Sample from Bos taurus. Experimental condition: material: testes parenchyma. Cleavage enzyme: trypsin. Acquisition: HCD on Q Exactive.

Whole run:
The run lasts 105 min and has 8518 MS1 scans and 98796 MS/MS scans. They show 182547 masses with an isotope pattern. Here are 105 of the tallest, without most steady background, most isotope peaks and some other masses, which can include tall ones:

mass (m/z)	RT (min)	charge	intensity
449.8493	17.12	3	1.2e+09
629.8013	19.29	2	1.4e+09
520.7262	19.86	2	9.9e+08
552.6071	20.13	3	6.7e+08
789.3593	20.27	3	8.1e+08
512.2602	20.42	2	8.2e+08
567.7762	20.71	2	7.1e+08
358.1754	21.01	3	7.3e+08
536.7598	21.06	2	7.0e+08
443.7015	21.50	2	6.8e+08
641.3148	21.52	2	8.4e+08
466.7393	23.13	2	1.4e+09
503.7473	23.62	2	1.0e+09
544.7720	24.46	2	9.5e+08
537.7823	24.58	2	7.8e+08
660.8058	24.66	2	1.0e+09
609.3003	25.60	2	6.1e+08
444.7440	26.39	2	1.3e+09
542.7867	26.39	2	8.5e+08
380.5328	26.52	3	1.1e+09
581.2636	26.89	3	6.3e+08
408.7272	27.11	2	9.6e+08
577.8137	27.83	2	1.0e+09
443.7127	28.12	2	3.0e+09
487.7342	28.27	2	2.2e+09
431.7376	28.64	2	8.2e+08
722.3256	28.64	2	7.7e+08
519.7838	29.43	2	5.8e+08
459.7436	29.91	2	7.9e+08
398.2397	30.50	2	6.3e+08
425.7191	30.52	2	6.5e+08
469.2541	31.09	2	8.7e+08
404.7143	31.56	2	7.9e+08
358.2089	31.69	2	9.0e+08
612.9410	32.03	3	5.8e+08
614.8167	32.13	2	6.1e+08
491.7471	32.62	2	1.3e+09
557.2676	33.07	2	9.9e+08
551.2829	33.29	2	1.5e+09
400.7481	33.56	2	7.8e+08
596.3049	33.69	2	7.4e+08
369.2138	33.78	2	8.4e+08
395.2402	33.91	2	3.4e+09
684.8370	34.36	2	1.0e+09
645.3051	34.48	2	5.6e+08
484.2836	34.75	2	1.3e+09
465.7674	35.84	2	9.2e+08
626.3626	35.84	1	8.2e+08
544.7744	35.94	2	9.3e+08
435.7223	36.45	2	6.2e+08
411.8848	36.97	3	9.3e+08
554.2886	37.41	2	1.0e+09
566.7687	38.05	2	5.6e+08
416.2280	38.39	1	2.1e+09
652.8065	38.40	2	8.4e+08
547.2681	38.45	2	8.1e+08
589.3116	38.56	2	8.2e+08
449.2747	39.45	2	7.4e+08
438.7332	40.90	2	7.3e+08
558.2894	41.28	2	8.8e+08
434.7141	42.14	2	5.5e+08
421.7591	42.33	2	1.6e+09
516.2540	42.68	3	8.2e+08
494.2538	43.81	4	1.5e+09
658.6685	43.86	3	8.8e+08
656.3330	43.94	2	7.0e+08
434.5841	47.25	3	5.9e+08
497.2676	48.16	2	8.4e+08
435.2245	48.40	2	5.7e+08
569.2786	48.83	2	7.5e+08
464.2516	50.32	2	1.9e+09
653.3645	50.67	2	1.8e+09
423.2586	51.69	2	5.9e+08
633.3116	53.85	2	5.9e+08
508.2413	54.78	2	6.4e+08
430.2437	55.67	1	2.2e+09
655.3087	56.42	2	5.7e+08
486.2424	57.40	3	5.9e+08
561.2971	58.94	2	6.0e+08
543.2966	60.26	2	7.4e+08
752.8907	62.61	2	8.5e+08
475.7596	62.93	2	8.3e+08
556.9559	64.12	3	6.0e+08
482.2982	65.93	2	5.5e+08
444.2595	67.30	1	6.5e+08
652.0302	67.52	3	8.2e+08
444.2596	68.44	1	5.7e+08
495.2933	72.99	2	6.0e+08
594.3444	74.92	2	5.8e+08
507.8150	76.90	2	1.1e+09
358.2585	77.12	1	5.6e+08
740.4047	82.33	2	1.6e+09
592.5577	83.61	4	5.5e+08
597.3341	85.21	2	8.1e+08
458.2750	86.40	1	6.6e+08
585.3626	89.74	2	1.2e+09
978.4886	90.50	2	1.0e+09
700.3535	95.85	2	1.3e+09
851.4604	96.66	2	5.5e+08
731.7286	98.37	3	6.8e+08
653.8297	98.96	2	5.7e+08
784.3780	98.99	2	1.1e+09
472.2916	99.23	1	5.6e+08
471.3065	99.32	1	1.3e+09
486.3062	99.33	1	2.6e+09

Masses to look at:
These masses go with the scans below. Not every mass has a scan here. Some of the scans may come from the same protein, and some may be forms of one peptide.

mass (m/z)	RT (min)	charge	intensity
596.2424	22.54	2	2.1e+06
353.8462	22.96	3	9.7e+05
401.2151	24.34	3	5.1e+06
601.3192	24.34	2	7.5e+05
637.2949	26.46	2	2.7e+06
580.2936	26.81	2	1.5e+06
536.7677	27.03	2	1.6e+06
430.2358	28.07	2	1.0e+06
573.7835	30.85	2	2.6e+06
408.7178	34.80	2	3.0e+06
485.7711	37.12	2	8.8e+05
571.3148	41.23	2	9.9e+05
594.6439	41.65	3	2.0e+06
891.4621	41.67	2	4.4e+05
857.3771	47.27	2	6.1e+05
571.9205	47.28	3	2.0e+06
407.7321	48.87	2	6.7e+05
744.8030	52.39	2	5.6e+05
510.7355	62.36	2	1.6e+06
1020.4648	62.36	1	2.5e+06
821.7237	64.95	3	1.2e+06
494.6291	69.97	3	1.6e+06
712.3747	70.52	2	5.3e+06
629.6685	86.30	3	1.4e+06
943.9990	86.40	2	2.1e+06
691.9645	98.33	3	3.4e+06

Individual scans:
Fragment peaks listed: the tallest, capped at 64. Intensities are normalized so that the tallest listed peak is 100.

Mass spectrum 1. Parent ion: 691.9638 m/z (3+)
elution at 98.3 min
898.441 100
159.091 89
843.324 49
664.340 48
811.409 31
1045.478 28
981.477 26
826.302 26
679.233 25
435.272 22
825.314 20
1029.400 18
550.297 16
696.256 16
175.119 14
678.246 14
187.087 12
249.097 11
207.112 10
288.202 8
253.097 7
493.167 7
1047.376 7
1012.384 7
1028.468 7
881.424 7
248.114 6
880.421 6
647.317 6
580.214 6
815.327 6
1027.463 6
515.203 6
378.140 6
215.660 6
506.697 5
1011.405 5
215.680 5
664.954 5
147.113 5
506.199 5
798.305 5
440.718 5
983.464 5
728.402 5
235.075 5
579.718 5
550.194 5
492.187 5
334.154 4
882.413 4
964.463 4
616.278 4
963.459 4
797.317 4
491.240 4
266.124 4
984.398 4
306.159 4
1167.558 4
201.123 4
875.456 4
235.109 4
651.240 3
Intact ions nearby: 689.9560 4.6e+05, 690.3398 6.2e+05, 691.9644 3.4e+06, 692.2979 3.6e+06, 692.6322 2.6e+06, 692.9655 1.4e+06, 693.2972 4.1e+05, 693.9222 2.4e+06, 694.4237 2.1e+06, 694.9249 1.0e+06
Sequence: QHEDGEFWM(+15.99)SFNDFLR
Conf.: 0.99
Also possible: n/a
Source protein: Calpain-2 catalytic subunit (CAPN2, Q27971)
Explained peaks:
mz,ion
898.441,y7
159.091,immonium W
843.324,b7
664.340,y5
811.409,y6
1045.478,y8
981.477,y8-CH4SO
826.302,b7-NH3
679.233,b6-NH3
435.272,y3
825.314,b7-H2O
1029.400,b8
550.297,y4
696.256,b6
175.119,y1
678.246,b6-H2O
249.097,b2-NH3
207.112,SF-CO internal
288.202,y2
493.167,b4-NH3
1012.384,b8-NH3
1028.468,y8-H2O isotope
881.424,y7-H2O isotope
248.114,b2-H2O
880.421,y7-H2O
647.317,y5-NH3
580.214,b9-NH3^2+
815.327,a7
1027.463,y8-H2O
515.203,b8^2+
378.140,b3-NH3
506.697,b8-NH3^2+
506.199,b8-H2O^2+
440.718,y7-H2O^2+
235.075,M(+15.99)S internal
579.718,b9-H2O^2+
550.194,b5-NH3
492.187,b4-H2O
334.154,FW internal
616.278,y9^2+
266.124,b2
306.159,FW-CO internal
1167.558,y9-CH4SO
235.109,SF internal

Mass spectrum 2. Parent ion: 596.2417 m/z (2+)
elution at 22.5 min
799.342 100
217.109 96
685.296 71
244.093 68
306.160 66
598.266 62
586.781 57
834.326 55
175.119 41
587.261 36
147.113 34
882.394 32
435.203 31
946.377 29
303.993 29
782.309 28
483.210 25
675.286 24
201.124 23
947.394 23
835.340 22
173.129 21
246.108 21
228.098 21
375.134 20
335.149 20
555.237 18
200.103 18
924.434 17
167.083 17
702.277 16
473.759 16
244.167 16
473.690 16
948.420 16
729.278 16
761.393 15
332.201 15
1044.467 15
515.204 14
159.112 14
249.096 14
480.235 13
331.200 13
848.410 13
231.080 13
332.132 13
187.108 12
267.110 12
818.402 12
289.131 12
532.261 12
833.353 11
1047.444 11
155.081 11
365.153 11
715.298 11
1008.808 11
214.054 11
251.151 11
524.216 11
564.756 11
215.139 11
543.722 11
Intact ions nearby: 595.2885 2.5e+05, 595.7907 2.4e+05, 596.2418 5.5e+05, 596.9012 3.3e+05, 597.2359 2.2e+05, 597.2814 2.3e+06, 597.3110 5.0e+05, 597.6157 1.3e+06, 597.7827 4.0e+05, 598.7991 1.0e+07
Sequence: SGTM(+15.99)NSYEMR
Conf.: 0.99
Also possible: n/a
Source protein: Calpain-2 catalytic subunit (CAPN2, Q27971)
Explained peaks:
mz,ion
799.342,y6
685.296,y5
306.160,y2
598.266,y4
175.119,y1
435.203,y3
946.377,y7
782.309,y6-NH3
246.108,b3
228.098,b3-H2O
375.134,b4-H2O
473.690,y7^2+
289.131,y2-NH3
524.216,y8^2+
543.722,y9-H2O^2+

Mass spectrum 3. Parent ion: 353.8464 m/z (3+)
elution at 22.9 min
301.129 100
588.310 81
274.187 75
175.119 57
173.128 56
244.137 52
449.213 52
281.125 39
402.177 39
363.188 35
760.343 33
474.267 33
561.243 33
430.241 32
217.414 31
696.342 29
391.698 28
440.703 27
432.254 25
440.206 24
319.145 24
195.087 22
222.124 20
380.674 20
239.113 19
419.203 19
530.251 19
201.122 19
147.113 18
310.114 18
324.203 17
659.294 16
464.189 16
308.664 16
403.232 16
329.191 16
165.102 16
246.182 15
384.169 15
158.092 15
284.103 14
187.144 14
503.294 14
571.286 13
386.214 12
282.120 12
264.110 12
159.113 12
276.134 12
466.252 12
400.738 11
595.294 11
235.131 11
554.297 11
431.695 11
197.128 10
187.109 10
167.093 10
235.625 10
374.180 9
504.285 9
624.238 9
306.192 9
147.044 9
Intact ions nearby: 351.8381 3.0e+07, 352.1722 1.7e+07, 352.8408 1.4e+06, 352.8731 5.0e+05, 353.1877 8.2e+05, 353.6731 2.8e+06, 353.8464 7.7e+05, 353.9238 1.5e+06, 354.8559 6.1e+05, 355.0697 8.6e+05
Sequence: VSITEAM(+15.99)HR
Conf.: 0.90
Also possible: n/a
Source protein: Plectin (PLEC, A0A3Q1MRS3)
Explained peaks:
mz,ion
175.119,y1
760.343,y6
696.342,y6-CH4SO
380.674,y6^2+
530.251,y4
659.294,y5
158.092,y1-NH3
159.113,a2
466.252,y4-CH4SO
595.294,y5-CH4SO
187.109,b2

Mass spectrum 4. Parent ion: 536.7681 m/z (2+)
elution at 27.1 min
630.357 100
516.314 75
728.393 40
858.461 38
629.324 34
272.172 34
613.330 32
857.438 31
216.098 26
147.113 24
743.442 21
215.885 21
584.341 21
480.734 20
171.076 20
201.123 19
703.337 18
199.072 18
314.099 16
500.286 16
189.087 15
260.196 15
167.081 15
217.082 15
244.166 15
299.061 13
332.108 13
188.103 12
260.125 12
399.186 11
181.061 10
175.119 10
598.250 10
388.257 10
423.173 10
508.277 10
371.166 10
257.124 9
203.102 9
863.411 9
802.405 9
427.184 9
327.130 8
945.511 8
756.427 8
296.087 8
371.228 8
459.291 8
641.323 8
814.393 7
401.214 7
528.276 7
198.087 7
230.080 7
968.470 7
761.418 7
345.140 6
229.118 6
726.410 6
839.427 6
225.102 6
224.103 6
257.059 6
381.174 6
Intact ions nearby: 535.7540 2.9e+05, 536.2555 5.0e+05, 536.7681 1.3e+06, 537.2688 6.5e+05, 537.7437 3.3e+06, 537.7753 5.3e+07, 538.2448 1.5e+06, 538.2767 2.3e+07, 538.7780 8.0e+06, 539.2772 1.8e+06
Sequence: NTEVEVEPR
Conf.: 0.99
Also possible: n/a
Source protein: DSN1 component of MIS12 kinetochore complex (DSN1, A6QQ81)
Explained peaks:
mz,ion
728.393,y6
629.324,y5
272.172,y2
857.438,y7
216.098,b2
199.072,b2-NH3
500.286,y4
188.103,a2
175.119,y1
427.184,b4-NH3
327.130,b3-H2O
401.214,y3
198.087,b2-H2O
345.140,b3
839.427,y7-H2O

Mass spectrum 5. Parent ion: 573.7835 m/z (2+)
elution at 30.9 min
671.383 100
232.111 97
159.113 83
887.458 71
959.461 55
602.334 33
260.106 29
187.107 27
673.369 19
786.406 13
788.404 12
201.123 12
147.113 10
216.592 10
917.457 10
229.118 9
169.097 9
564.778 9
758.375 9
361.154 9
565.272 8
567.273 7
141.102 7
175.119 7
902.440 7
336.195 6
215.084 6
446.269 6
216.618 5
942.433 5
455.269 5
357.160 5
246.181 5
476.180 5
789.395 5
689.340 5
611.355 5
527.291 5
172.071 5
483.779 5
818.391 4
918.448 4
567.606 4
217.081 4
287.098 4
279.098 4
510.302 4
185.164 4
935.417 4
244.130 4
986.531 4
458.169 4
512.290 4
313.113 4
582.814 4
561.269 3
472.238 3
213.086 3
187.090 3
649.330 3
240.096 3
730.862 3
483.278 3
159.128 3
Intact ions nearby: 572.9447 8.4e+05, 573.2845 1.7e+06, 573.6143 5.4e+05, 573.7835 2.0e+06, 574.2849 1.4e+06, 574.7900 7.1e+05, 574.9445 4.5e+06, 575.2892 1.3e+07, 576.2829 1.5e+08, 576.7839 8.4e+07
Sequence: C(+57.02)VTDPQTGLR
Conf.: 0.99
Also possible: n/a
Source protein: Plectin (PLEC, A0A3Q1MRS3)
Explained peaks:
mz,ion
671.383,y6
232.111,a2
887.458,y8
260.106,b2
786.406,y7
201.123,VT internal
564.778,precursor-H2O^2+
361.154,b3
565.272,precursor-NH3^2+
175.119,y1
336.195,y6^2+
446.269,y4
476.180,b4
217.081,TD internal
986.531,y9
458.169,b4-H2O
213.086,DP internal

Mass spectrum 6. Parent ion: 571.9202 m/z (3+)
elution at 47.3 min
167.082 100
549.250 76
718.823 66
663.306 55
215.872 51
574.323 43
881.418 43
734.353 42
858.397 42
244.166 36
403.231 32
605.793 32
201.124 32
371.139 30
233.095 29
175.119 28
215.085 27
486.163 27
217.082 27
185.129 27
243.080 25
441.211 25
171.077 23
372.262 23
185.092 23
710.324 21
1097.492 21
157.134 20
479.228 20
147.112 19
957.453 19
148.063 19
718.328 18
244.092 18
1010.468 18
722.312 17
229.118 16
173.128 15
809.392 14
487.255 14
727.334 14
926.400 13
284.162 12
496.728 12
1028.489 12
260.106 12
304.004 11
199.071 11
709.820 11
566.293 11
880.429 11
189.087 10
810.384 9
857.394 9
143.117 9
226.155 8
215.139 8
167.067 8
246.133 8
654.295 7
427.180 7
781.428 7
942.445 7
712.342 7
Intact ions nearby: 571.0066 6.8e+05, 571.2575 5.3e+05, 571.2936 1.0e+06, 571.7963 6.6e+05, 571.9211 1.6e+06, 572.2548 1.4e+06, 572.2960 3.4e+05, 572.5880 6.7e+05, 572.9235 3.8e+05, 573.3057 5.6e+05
Sequence: EMQDLSEFC(+57.02)SDKPK
Conf.: 0.99
Also possible: n/a
Source protein: PAT complex subunit CCDC47 (CCDC47, Q3ZC50)
Explained peaks:
mz,ion
549.250,y9^2+
718.823,y12-NH3^2+
663.306,y11^2+
574.323,y5
881.418,y7
734.353,y6
244.166,y2
605.793,y10^2+
201.124,LS internal
371.139,b3-H2O
233.095,a2
486.163,b4-H2O
217.082,SE internal
243.080,b2-H2O
441.211,y7^2+
372.262,y3
1097.492,y9
147.112,y1
718.328,y12-H2O^2+
244.092,QD internal
1010.468,y8
229.118,DL internal
173.128,LS-CO internal
727.334,y12^2+
496.728,y8-H2O^2+
260.106,MQ internal
199.071,SE-H2O internal
189.087,SE-CO internal
226.155,y2-H2O
654.295,y11-H2O^2+

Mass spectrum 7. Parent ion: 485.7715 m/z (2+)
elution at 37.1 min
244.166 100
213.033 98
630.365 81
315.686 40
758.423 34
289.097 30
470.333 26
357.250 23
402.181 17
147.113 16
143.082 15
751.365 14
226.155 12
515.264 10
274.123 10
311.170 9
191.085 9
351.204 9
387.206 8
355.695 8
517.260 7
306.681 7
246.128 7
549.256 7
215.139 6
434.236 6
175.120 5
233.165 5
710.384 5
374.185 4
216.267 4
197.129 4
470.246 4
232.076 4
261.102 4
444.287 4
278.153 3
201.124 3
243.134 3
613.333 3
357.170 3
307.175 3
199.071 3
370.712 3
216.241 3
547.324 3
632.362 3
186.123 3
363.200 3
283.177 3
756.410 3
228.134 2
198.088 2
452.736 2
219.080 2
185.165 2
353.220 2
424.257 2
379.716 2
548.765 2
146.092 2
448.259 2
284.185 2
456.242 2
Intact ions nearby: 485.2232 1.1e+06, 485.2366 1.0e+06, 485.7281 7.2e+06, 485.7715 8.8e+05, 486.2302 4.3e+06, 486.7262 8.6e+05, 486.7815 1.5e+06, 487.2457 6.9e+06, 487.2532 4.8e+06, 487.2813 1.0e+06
Sequence: FIHEPSLK
Conf.: 0.85
Also possible: something unlisted, probability 0.15
Source protein: Alpha-1,3/1,6-mannosyltransferase ALG2 (ALG2, A0AAA9T9B7)
Explained peaks:
mz,ion
147.113,y1
355.695,y6^2+
233.165,a2
710.384,y6
444.287,y4

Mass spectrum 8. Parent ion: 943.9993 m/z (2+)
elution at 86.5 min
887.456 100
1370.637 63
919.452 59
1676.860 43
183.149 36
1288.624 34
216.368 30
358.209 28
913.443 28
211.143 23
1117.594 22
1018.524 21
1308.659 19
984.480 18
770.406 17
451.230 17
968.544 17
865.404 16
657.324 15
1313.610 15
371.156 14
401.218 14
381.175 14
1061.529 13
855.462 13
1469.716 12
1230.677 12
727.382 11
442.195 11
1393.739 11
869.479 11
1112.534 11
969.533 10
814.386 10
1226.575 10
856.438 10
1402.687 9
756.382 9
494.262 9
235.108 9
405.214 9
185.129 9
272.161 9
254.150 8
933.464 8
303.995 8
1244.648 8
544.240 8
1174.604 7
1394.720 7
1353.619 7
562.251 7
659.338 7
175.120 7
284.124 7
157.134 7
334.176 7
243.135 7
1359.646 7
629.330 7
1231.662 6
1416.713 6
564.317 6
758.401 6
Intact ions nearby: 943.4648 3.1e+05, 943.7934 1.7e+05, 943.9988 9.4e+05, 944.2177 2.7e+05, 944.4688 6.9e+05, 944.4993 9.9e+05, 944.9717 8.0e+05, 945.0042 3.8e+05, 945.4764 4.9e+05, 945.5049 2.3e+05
Sequence: LPPGEYIVVPSTFEPNK
Conf.: 0.99
Also possible: n/a
Source protein: Calpain-2 catalytic subunit (CAPN2, Q27971)
Explained peaks:
mz,ion
887.456,y16^2+
919.452,y8
1676.860,y15
183.149,a2
358.209,y3
211.143,b2
1117.594,y10
1018.524,y9
770.406,b7
451.230,y8-H2O^2+
968.544,b9
657.324,b6
381.175,PPGE internal
1230.677,y11
1393.739,y12
869.479,b8
494.262,b5
544.240,PPGEY internal
562.251,PSTFE internal
659.338,PGEYIV internal
284.124,PGE internal
629.330,a6

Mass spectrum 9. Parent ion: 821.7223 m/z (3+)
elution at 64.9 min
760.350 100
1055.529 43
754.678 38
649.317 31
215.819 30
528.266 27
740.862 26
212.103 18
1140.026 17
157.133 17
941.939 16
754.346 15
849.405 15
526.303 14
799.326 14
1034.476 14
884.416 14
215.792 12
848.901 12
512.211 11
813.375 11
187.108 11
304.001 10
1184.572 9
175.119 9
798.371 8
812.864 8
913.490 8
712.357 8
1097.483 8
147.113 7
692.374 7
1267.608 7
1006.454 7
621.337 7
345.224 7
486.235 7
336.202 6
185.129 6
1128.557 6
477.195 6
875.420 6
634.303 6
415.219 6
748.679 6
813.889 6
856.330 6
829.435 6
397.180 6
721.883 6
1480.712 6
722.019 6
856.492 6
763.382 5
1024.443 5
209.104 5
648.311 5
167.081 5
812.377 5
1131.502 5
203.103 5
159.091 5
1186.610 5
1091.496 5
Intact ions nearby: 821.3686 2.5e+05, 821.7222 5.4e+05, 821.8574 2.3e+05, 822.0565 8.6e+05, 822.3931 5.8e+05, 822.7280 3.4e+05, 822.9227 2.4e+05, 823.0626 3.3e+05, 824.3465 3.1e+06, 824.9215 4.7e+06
Sequence: ALPNGQDATDGPAAEPEHAFEGLR
Conf.: 0.99
Also possible: n/a
Source protein: Plectin (PLEC, A0A3Q1MRS3)
Explained peaks:
mz,ion
760.350,y22^3+
1055.529,y9
528.266,y9^2+
740.862,y14^2+
1140.026,y22^2+
157.133,a2
941.939,y18^2+
849.405,y16^2+ isotope
1034.476,y20^2+
884.416,y17^2+
848.901,y16^2+
512.211,PNGQD internal
1184.572,y10
175.119,y1
798.371,y15^2+
712.357,y13^2+
692.374,y6
621.337,y5
345.224,y3
185.129,b2
875.420,y17-H2O^2+
415.219,y7^2+
829.435,y7
1480.712,y14
1131.502,y22-NH3^2+
1091.496,y21^2+

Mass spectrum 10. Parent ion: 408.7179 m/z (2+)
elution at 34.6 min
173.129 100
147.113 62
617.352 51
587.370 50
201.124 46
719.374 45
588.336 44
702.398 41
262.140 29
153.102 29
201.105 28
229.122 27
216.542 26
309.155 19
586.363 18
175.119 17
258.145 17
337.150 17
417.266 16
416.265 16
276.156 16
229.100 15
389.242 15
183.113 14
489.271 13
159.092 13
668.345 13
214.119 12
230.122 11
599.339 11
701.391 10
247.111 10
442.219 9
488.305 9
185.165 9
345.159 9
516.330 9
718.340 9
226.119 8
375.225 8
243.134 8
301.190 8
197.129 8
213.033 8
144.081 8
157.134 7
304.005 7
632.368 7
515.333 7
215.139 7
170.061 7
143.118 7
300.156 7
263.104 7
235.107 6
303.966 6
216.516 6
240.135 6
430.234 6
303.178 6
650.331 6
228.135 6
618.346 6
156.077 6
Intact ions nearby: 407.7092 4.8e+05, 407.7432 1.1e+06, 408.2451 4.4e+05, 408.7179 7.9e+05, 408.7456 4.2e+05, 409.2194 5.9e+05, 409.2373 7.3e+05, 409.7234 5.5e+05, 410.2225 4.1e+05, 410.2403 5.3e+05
Sequence: PMVNLDK
Conf.: 0.99
Also possible: n/a
Source protein: SAP domain-containing ribonucleoprotein (CIP29, Q2TBX1)
Explained peaks:
mz,ion
147.113,y1
719.374,y6
588.336,y5
262.140,y2
201.105,a2
229.100,b2
489.271,y4
442.219,b4
345.159,MVN internal
375.225,y3

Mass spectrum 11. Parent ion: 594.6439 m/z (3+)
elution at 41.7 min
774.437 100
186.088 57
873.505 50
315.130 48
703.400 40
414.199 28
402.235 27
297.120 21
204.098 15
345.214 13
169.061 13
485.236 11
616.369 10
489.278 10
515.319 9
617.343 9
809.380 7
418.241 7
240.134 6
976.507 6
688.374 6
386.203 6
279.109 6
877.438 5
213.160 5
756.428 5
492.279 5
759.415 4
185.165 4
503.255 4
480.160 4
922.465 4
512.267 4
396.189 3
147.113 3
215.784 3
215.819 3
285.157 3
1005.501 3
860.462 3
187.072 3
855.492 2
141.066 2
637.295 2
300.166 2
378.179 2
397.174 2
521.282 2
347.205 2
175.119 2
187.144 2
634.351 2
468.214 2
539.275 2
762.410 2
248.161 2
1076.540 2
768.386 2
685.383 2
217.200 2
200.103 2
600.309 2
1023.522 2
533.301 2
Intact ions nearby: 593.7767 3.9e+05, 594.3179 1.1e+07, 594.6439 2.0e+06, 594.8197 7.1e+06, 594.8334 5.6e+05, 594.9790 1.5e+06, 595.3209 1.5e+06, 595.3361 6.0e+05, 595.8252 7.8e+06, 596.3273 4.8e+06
Sequence: AALAHSEEITAAQAAATR
Conf.: 0.90
Also possible: n/a
Source protein: Plectin (PLEC, A0A3Q1MRS3)
Explained peaks:
mz,ion
489.278,y5
617.343,y6
809.380,b8
418.241,y4
688.374,y7
759.415,y8
503.255,b10-H2O^2+
922.465,b9
512.267,b10^2+
396.189,b8-H2O^2+
1005.501,b10-H2O
860.462,y9
300.166,y6-H2O^2+
347.205,y3
175.119,y1
1076.540,b11-H2O
600.309,y6-NH3
1023.522,b10

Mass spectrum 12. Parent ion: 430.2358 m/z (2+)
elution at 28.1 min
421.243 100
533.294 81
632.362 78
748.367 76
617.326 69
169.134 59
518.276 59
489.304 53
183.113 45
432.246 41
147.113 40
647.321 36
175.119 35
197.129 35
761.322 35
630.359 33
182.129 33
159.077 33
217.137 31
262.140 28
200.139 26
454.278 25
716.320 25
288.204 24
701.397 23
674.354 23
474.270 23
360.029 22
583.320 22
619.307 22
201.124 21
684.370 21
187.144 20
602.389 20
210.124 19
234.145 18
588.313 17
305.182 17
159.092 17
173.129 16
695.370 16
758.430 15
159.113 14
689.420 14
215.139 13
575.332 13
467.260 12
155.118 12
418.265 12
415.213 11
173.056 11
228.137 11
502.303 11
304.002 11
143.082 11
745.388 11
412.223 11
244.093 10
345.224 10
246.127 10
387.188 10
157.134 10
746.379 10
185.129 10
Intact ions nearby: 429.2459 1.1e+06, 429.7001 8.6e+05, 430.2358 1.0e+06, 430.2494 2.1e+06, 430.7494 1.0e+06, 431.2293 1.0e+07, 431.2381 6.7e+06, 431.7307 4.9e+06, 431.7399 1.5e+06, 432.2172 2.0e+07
Sequence: TGAGVEGLR
Conf.: 0.90
Also possible: n/a
Source protein: Dual specificity protein phosphatase 12 (DUSP12, F1MW70)
Explained peaks:
mz,ion
175.119,y1
630.359,y6
159.077,b2
288.204,y2
701.397,y7
474.270,y4
684.370,y7-NH3
345.224,y3

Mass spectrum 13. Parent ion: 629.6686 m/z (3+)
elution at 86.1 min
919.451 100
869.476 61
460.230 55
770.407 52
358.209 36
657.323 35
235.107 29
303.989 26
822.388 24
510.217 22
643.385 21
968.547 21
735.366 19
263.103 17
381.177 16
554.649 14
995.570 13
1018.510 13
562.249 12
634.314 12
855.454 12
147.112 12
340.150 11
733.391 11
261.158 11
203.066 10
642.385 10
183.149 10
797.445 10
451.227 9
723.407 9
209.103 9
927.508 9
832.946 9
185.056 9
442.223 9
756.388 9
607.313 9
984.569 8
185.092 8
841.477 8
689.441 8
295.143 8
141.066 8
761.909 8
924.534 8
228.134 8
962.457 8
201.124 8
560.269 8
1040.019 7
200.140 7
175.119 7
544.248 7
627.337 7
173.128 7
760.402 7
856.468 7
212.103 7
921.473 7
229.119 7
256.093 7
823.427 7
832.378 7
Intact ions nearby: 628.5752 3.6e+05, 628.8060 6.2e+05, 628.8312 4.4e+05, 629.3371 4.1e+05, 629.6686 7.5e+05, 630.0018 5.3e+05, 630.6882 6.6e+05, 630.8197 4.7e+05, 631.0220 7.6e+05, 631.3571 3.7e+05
The same neutral mass as scan 8, in a different charge state and at about the same time. Recurring here: scan 8's b6, b7, b8, b9, y3, y8 and y9.
Sequence: LPPGEYIVVPSTFEPNK
Conf.: 0.99
Also possible: n/a
Source protein: Calpain-2 catalytic subunit (CAPN2, Q27971)
Explained peaks:
mz,ion
919.451,y8
869.476,b8
460.230,y8^2+
770.407,b7
358.209,y3
657.323,b6
968.547,b9
735.366,y6
381.177,PPGE internal
1018.510,y9
562.249,PSTFE internal
634.314,y5
147.112,y1
261.158,y2
183.149,a2
451.227,y8-H2O^2+
185.092,PS internal
841.477,a8
560.269,PGEYI internal
212.103,PN internal

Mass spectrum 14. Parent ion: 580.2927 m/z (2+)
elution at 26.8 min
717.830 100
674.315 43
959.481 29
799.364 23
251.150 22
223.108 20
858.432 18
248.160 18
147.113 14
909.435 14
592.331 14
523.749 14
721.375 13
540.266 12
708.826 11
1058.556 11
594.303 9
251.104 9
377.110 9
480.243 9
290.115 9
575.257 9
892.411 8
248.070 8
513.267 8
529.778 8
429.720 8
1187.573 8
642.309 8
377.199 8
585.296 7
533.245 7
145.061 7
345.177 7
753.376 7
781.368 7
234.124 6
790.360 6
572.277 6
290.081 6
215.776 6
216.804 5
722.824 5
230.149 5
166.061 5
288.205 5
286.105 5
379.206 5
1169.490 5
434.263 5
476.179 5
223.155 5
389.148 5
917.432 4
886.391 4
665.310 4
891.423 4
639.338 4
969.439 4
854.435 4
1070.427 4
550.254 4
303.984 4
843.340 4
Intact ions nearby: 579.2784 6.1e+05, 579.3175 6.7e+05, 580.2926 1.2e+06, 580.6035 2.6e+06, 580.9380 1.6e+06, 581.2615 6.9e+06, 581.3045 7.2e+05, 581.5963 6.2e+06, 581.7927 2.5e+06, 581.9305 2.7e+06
Sequence: LHQMTDLSSK
Conf.: 0.90
Also possible: n/a
Source protein: Heat shock 70 kDa protein 12A (HSPA12A, A0AAA9RXG1)
Explained peaks:
mz,ion
251.150,b2
147.113,y1
909.435,y8
523.749,y9^2+
892.411,y8-NH3
781.368,y7
379.206,b3
434.263,y4
223.155,a2
891.423,y8-H2O
Likely co-fragmented peptide: KTDPAEEDTNVYTEK [z=3] - b2 230.149, b3 345.177, b5 513.267, y4 540.266, y5 639.338, b6 642.309, y6 753.376

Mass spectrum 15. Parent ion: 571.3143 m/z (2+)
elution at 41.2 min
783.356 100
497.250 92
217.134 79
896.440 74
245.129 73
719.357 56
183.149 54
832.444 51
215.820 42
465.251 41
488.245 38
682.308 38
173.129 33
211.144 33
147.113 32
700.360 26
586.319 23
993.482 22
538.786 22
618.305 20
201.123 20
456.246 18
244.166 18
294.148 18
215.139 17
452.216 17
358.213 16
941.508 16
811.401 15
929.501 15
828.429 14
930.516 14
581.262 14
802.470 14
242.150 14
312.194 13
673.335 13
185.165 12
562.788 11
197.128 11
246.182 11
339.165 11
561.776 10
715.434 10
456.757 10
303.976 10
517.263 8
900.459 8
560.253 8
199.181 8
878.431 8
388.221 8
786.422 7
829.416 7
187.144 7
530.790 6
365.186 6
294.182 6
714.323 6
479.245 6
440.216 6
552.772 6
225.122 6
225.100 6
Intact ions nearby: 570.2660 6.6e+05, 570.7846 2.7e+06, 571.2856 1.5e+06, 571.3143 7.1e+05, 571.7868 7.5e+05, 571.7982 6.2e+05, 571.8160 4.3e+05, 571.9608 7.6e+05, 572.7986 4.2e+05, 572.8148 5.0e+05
Sequence: SLLQNPQDVK
Conf.: 0.99
Also possible: n/a
Source protein: Zinc finger protein 318 (ZNF318, F1MJN1)
Explained peaks:
mz,ion
896.440,b8
173.129,a2
147.113,y1
700.360,y6
586.319,y5
201.123,b2
941.508,y8
811.401,y7-NH3
828.429,y7
246.182,y2
878.431,b8-H2O

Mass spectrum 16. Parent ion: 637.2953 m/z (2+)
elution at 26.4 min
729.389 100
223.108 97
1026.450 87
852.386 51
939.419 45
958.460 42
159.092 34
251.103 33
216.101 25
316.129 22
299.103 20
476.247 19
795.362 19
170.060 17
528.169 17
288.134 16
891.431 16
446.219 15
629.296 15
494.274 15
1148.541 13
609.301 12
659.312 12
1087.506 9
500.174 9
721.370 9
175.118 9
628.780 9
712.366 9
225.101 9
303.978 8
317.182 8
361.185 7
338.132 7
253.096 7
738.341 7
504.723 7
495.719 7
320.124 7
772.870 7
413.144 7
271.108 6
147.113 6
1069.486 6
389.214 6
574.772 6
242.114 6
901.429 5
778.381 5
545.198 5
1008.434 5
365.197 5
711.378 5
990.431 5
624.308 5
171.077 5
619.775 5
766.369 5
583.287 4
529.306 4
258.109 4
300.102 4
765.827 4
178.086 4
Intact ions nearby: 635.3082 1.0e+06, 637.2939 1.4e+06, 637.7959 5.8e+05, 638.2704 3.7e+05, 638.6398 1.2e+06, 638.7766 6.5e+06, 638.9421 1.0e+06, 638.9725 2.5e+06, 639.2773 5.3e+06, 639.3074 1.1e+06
Sequence: WEGGDPGVSNQK
Conf.: 0.99
Also possible: n/a
Source protein: Heat shock 70 kDa protein 12A (HSPA12A, A0AAA9RXG1)
Explained peaks:
mz,ion
729.389,y7
958.460,y10
159.092,immonium W
316.129,b2
476.247,y4
288.134,a2
1087.506,y11
628.780,precursor-NH3^2+
712.366,y7-NH3
147.113,y1
1069.486,y11-H2O
389.214,y3
901.429,y9
545.198,b5
365.197,y7^2+
711.378,y7-H2O
583.287,PGVSNQ internal

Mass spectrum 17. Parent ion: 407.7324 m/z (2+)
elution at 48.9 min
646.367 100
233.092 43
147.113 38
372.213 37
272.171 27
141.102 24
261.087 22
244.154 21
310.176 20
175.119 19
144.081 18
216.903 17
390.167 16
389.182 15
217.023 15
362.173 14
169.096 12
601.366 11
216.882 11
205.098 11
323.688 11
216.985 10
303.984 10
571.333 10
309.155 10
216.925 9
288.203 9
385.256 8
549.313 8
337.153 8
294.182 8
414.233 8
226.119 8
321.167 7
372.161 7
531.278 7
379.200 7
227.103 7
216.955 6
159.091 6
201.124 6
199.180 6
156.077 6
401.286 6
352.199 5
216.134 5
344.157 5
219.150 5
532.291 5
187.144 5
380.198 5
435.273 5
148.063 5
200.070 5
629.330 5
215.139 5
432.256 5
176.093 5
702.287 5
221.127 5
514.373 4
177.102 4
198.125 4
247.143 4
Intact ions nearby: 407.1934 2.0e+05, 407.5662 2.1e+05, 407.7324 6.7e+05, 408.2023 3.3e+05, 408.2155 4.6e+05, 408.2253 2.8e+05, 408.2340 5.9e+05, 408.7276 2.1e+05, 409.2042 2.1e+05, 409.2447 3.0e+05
Sequence: APPNLFR
Conf.: 0.95
Also possible: n/a
Source protein: Calpain-2 catalytic subunit (CAPN2, Q27971)
Explained peaks:
mz,ion
646.367,y5
372.213,y6^2+
141.102,a2
175.119,y1
169.096,b2
323.688,y5^2+
309.155,PPN internal
549.313,y4
352.199,a4
532.291,y4-NH3
380.198,b4
435.273,y3
629.330,y5-NH3

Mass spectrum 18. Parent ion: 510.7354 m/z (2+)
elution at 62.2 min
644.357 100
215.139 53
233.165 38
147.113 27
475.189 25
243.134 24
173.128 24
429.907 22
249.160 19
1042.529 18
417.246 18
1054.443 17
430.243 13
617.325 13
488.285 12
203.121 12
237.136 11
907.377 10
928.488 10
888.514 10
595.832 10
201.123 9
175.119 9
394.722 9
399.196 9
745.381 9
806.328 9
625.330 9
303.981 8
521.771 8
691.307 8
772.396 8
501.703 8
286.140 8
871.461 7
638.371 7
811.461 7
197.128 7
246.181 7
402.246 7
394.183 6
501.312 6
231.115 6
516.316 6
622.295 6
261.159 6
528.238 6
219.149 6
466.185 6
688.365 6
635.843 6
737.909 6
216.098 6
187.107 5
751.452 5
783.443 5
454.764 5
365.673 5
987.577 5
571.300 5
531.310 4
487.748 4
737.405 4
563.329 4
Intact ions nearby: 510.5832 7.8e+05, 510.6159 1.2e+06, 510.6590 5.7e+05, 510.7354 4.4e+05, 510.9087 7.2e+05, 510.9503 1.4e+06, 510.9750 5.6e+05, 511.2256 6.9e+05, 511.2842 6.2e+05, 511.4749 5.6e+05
Sequence: LTDWDENK
Conf.: 0.98
Also possible: n/a
Source protein: Zinc finger protein 318 (ZNF318, F1MJN1)
Explained peaks:
mz,ion
215.139,b2
147.113,y1
907.377,y7
806.328,y6
691.307,y5
197.128,b2-H2O
261.159,y2

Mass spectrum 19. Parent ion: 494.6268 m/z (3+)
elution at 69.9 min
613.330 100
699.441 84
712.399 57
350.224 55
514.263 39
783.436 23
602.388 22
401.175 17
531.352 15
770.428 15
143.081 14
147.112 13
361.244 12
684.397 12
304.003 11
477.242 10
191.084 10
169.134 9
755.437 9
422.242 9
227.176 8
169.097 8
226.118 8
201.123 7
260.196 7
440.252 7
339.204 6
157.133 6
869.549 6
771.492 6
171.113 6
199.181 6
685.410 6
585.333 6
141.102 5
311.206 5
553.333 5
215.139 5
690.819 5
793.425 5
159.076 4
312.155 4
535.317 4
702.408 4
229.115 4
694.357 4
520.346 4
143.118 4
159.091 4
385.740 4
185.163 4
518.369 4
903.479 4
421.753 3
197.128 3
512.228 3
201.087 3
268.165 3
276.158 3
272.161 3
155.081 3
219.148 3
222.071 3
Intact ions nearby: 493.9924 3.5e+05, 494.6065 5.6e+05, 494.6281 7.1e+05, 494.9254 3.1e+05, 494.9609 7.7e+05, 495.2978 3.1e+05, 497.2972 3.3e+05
Sequence: REDLVVAPAGITLK
Conf.: 0.99
Also possible: n/a
Source protein: Inosine-5'-monophosphate dehydrogenase 2 (IMPDH2, Q3SWY3)
Explained peaks:
mz,ion
613.330,b5
699.441,y7
712.399,b6
350.224,y7^2+
514.263,b4
783.436,b7
602.388,y6
401.175,b3
531.352,y5
147.112,y1
361.244,y3
755.437,a7
169.097,AP internal
226.118,PAG internal
260.196,y2
440.252,PAGIT internal
339.204,VAPA internal
869.549,y9
171.113,VA internal
585.333,a5
141.102,AP-CO internal
553.333,PAGITL internal
215.139,IT internal
143.118,VA-CO internal
385.740,y8^2+
197.128,IT-H2O internal
268.165,VAP internal
272.161,GIT internal

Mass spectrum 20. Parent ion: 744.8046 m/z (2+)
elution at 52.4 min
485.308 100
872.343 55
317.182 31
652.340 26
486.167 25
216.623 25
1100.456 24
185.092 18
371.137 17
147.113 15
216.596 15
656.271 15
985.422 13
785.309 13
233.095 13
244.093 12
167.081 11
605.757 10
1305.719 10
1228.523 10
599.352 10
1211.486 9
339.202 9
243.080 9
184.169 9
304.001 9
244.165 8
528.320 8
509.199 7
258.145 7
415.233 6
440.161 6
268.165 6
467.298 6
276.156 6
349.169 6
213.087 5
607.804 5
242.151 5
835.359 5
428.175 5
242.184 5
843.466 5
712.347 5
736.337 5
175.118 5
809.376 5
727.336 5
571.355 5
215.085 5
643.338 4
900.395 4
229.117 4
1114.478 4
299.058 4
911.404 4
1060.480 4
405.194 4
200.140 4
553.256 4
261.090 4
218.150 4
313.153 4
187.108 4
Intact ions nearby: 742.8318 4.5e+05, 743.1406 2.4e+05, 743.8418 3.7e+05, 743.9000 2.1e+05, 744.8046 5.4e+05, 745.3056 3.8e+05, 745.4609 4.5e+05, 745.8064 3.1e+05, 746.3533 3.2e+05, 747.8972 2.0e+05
Compared with scan 6, the neutral mass is about 225.14 Da lighter. The peaks in common include scan 6's y1. Moved by the same mass: that scan's y5 to 349.169 (y3 here), y6 to 509.199 (y4 here), y7 to 656.271 (y5 here), y8 to 785.309 (y6 here), y9 to 872.343 (y7 here).
Sequence: EMQDLSEFC(+57.02)SDK
Conf.: 0.99
Also possible: n/a
Source protein: PAT complex subunit CCDC47 (CCDC47, Q3ZC50)
Explained peaks:
mz,ion
872.343,y7
486.167,b4-H2O
1100.456,y9
371.137,b3-H2O
147.113,y1
656.271,y5
985.422,y8
785.309,y6
233.095,a2
605.757,y10-H2O^2+
1228.523,y10
1211.486,y10-NH3
243.080,b2-H2O
509.199,y4
349.169,y3
261.090,b2

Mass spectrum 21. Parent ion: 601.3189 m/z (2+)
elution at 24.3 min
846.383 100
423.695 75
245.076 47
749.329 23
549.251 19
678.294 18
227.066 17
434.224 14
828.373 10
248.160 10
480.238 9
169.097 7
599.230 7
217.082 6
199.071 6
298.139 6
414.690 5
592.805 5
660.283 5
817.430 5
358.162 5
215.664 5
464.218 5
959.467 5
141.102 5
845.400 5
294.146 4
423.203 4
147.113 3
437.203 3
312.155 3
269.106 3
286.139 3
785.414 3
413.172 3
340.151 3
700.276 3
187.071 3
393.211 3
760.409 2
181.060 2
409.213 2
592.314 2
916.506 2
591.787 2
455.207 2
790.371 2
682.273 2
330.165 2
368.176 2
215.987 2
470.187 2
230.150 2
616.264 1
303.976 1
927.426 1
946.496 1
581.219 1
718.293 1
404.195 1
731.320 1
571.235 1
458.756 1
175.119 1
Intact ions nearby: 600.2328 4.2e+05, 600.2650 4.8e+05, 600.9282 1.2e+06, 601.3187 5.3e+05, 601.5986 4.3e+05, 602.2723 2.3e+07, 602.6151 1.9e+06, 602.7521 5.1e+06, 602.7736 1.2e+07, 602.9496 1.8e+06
Sequence: EGVVGPELHHK
Conf.: 0.90
Also possible: n/a
Source protein: Plectin (PLEC, A0A3Q1MRS3)
Explained peaks:
mz,ion
592.805,precursor-NH3^2+
817.430,y7
147.113,y1
286.139,b3
187.071,b2
760.409,y6
409.213,y7^2+
592.314,precursor-H2O^2+
916.506,y8
458.756,y8^2+

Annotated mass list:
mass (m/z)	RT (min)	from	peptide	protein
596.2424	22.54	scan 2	SGTM(+15.99)NSYEMR	CAPN2
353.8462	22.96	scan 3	VSITEAM(+15.99)HR	PLEC
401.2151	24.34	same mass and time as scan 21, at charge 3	EGVVGPELHHK	PLEC
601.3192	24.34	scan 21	EGVVGPELHHK	PLEC
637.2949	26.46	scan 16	WEGGDPGVSNQK	HSPA12A
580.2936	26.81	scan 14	LHQMTDLSSK	HSPA12A
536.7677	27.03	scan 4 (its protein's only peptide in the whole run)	NTEVEVEPR	DSN1 (rests on one peptide)
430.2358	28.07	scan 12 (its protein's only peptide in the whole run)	TGAGVEGLR	DUSP12 (rests on one peptide)
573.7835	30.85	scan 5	C(+57.02)VTDPQTGLR	PLEC
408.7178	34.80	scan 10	PMVNLDK	CIP29
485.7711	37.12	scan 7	FIHEPSLK	ALG2
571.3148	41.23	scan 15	SLLQNPQDVK	ZNF318
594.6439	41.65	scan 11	AALAHSEEITAAQAAATR	PLEC
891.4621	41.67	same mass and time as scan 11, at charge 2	AALAHSEEITAAQAAATR	PLEC
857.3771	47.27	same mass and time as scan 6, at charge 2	EMQDLSEFC(+57.02)SDKPK	CCDC47
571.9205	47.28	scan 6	EMQDLSEFC(+57.02)SDKPK	CCDC47
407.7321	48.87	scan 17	APPNLFR	CAPN2
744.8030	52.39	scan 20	EMQDLSEFC(+57.02)SDK	CCDC47
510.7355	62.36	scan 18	LTDWDENK	ZNF318
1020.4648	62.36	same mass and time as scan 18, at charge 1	LTDWDENK	ZNF318
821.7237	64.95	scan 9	ALPNGQDATDGPAAEPEHAFEGLR	PLEC
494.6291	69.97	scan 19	REDLVVAPAGITLK	IMPDH2
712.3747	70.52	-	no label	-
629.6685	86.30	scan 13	LPPGEYIVVPSTFEPNK	CAPN2
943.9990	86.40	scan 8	LPPGEYIVVPSTFEPNK	CAPN2
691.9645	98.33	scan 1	QHEDGEFWM(+15.99)SFNDFLR	CAPN2

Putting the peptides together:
- Scans 1, 2, 8, 13 and 17: 4 peptides of Calpain-2 catalytic subunit (CAPN2, Q27971). These scans cover residues 220-226, 318-333, 477-493 and 619-628 of its 700 residues.
- Scans 3, 5, 9, 11 and 21: 5 peptides of Plectin (PLEC, A0A3Q1MRS3). These scans cover residues 2774-2815, 2921-2931, 4273-4282 and 4457-4465 of its 4712 residues.
- Scans 6 and 20: 2 peptides of PAT complex subunit CCDC47 (CCDC47, Q3ZC50). These scans cover residues 275-288 of its 483 residues.
- Scans 14 and 16: 2 peptides of Heat shock 70 kDa protein 12A (HSPA12A, A0AAA9RXG1). These scans cover residues 104-115 and 268-277 of its 692 residues.
- Scans 15 and 18: 2 peptides of Zinc finger protein 318 (ZNF318, F1MJN1). These scans cover residues 1922-1931 and 2001-2008 of its 2323 residues.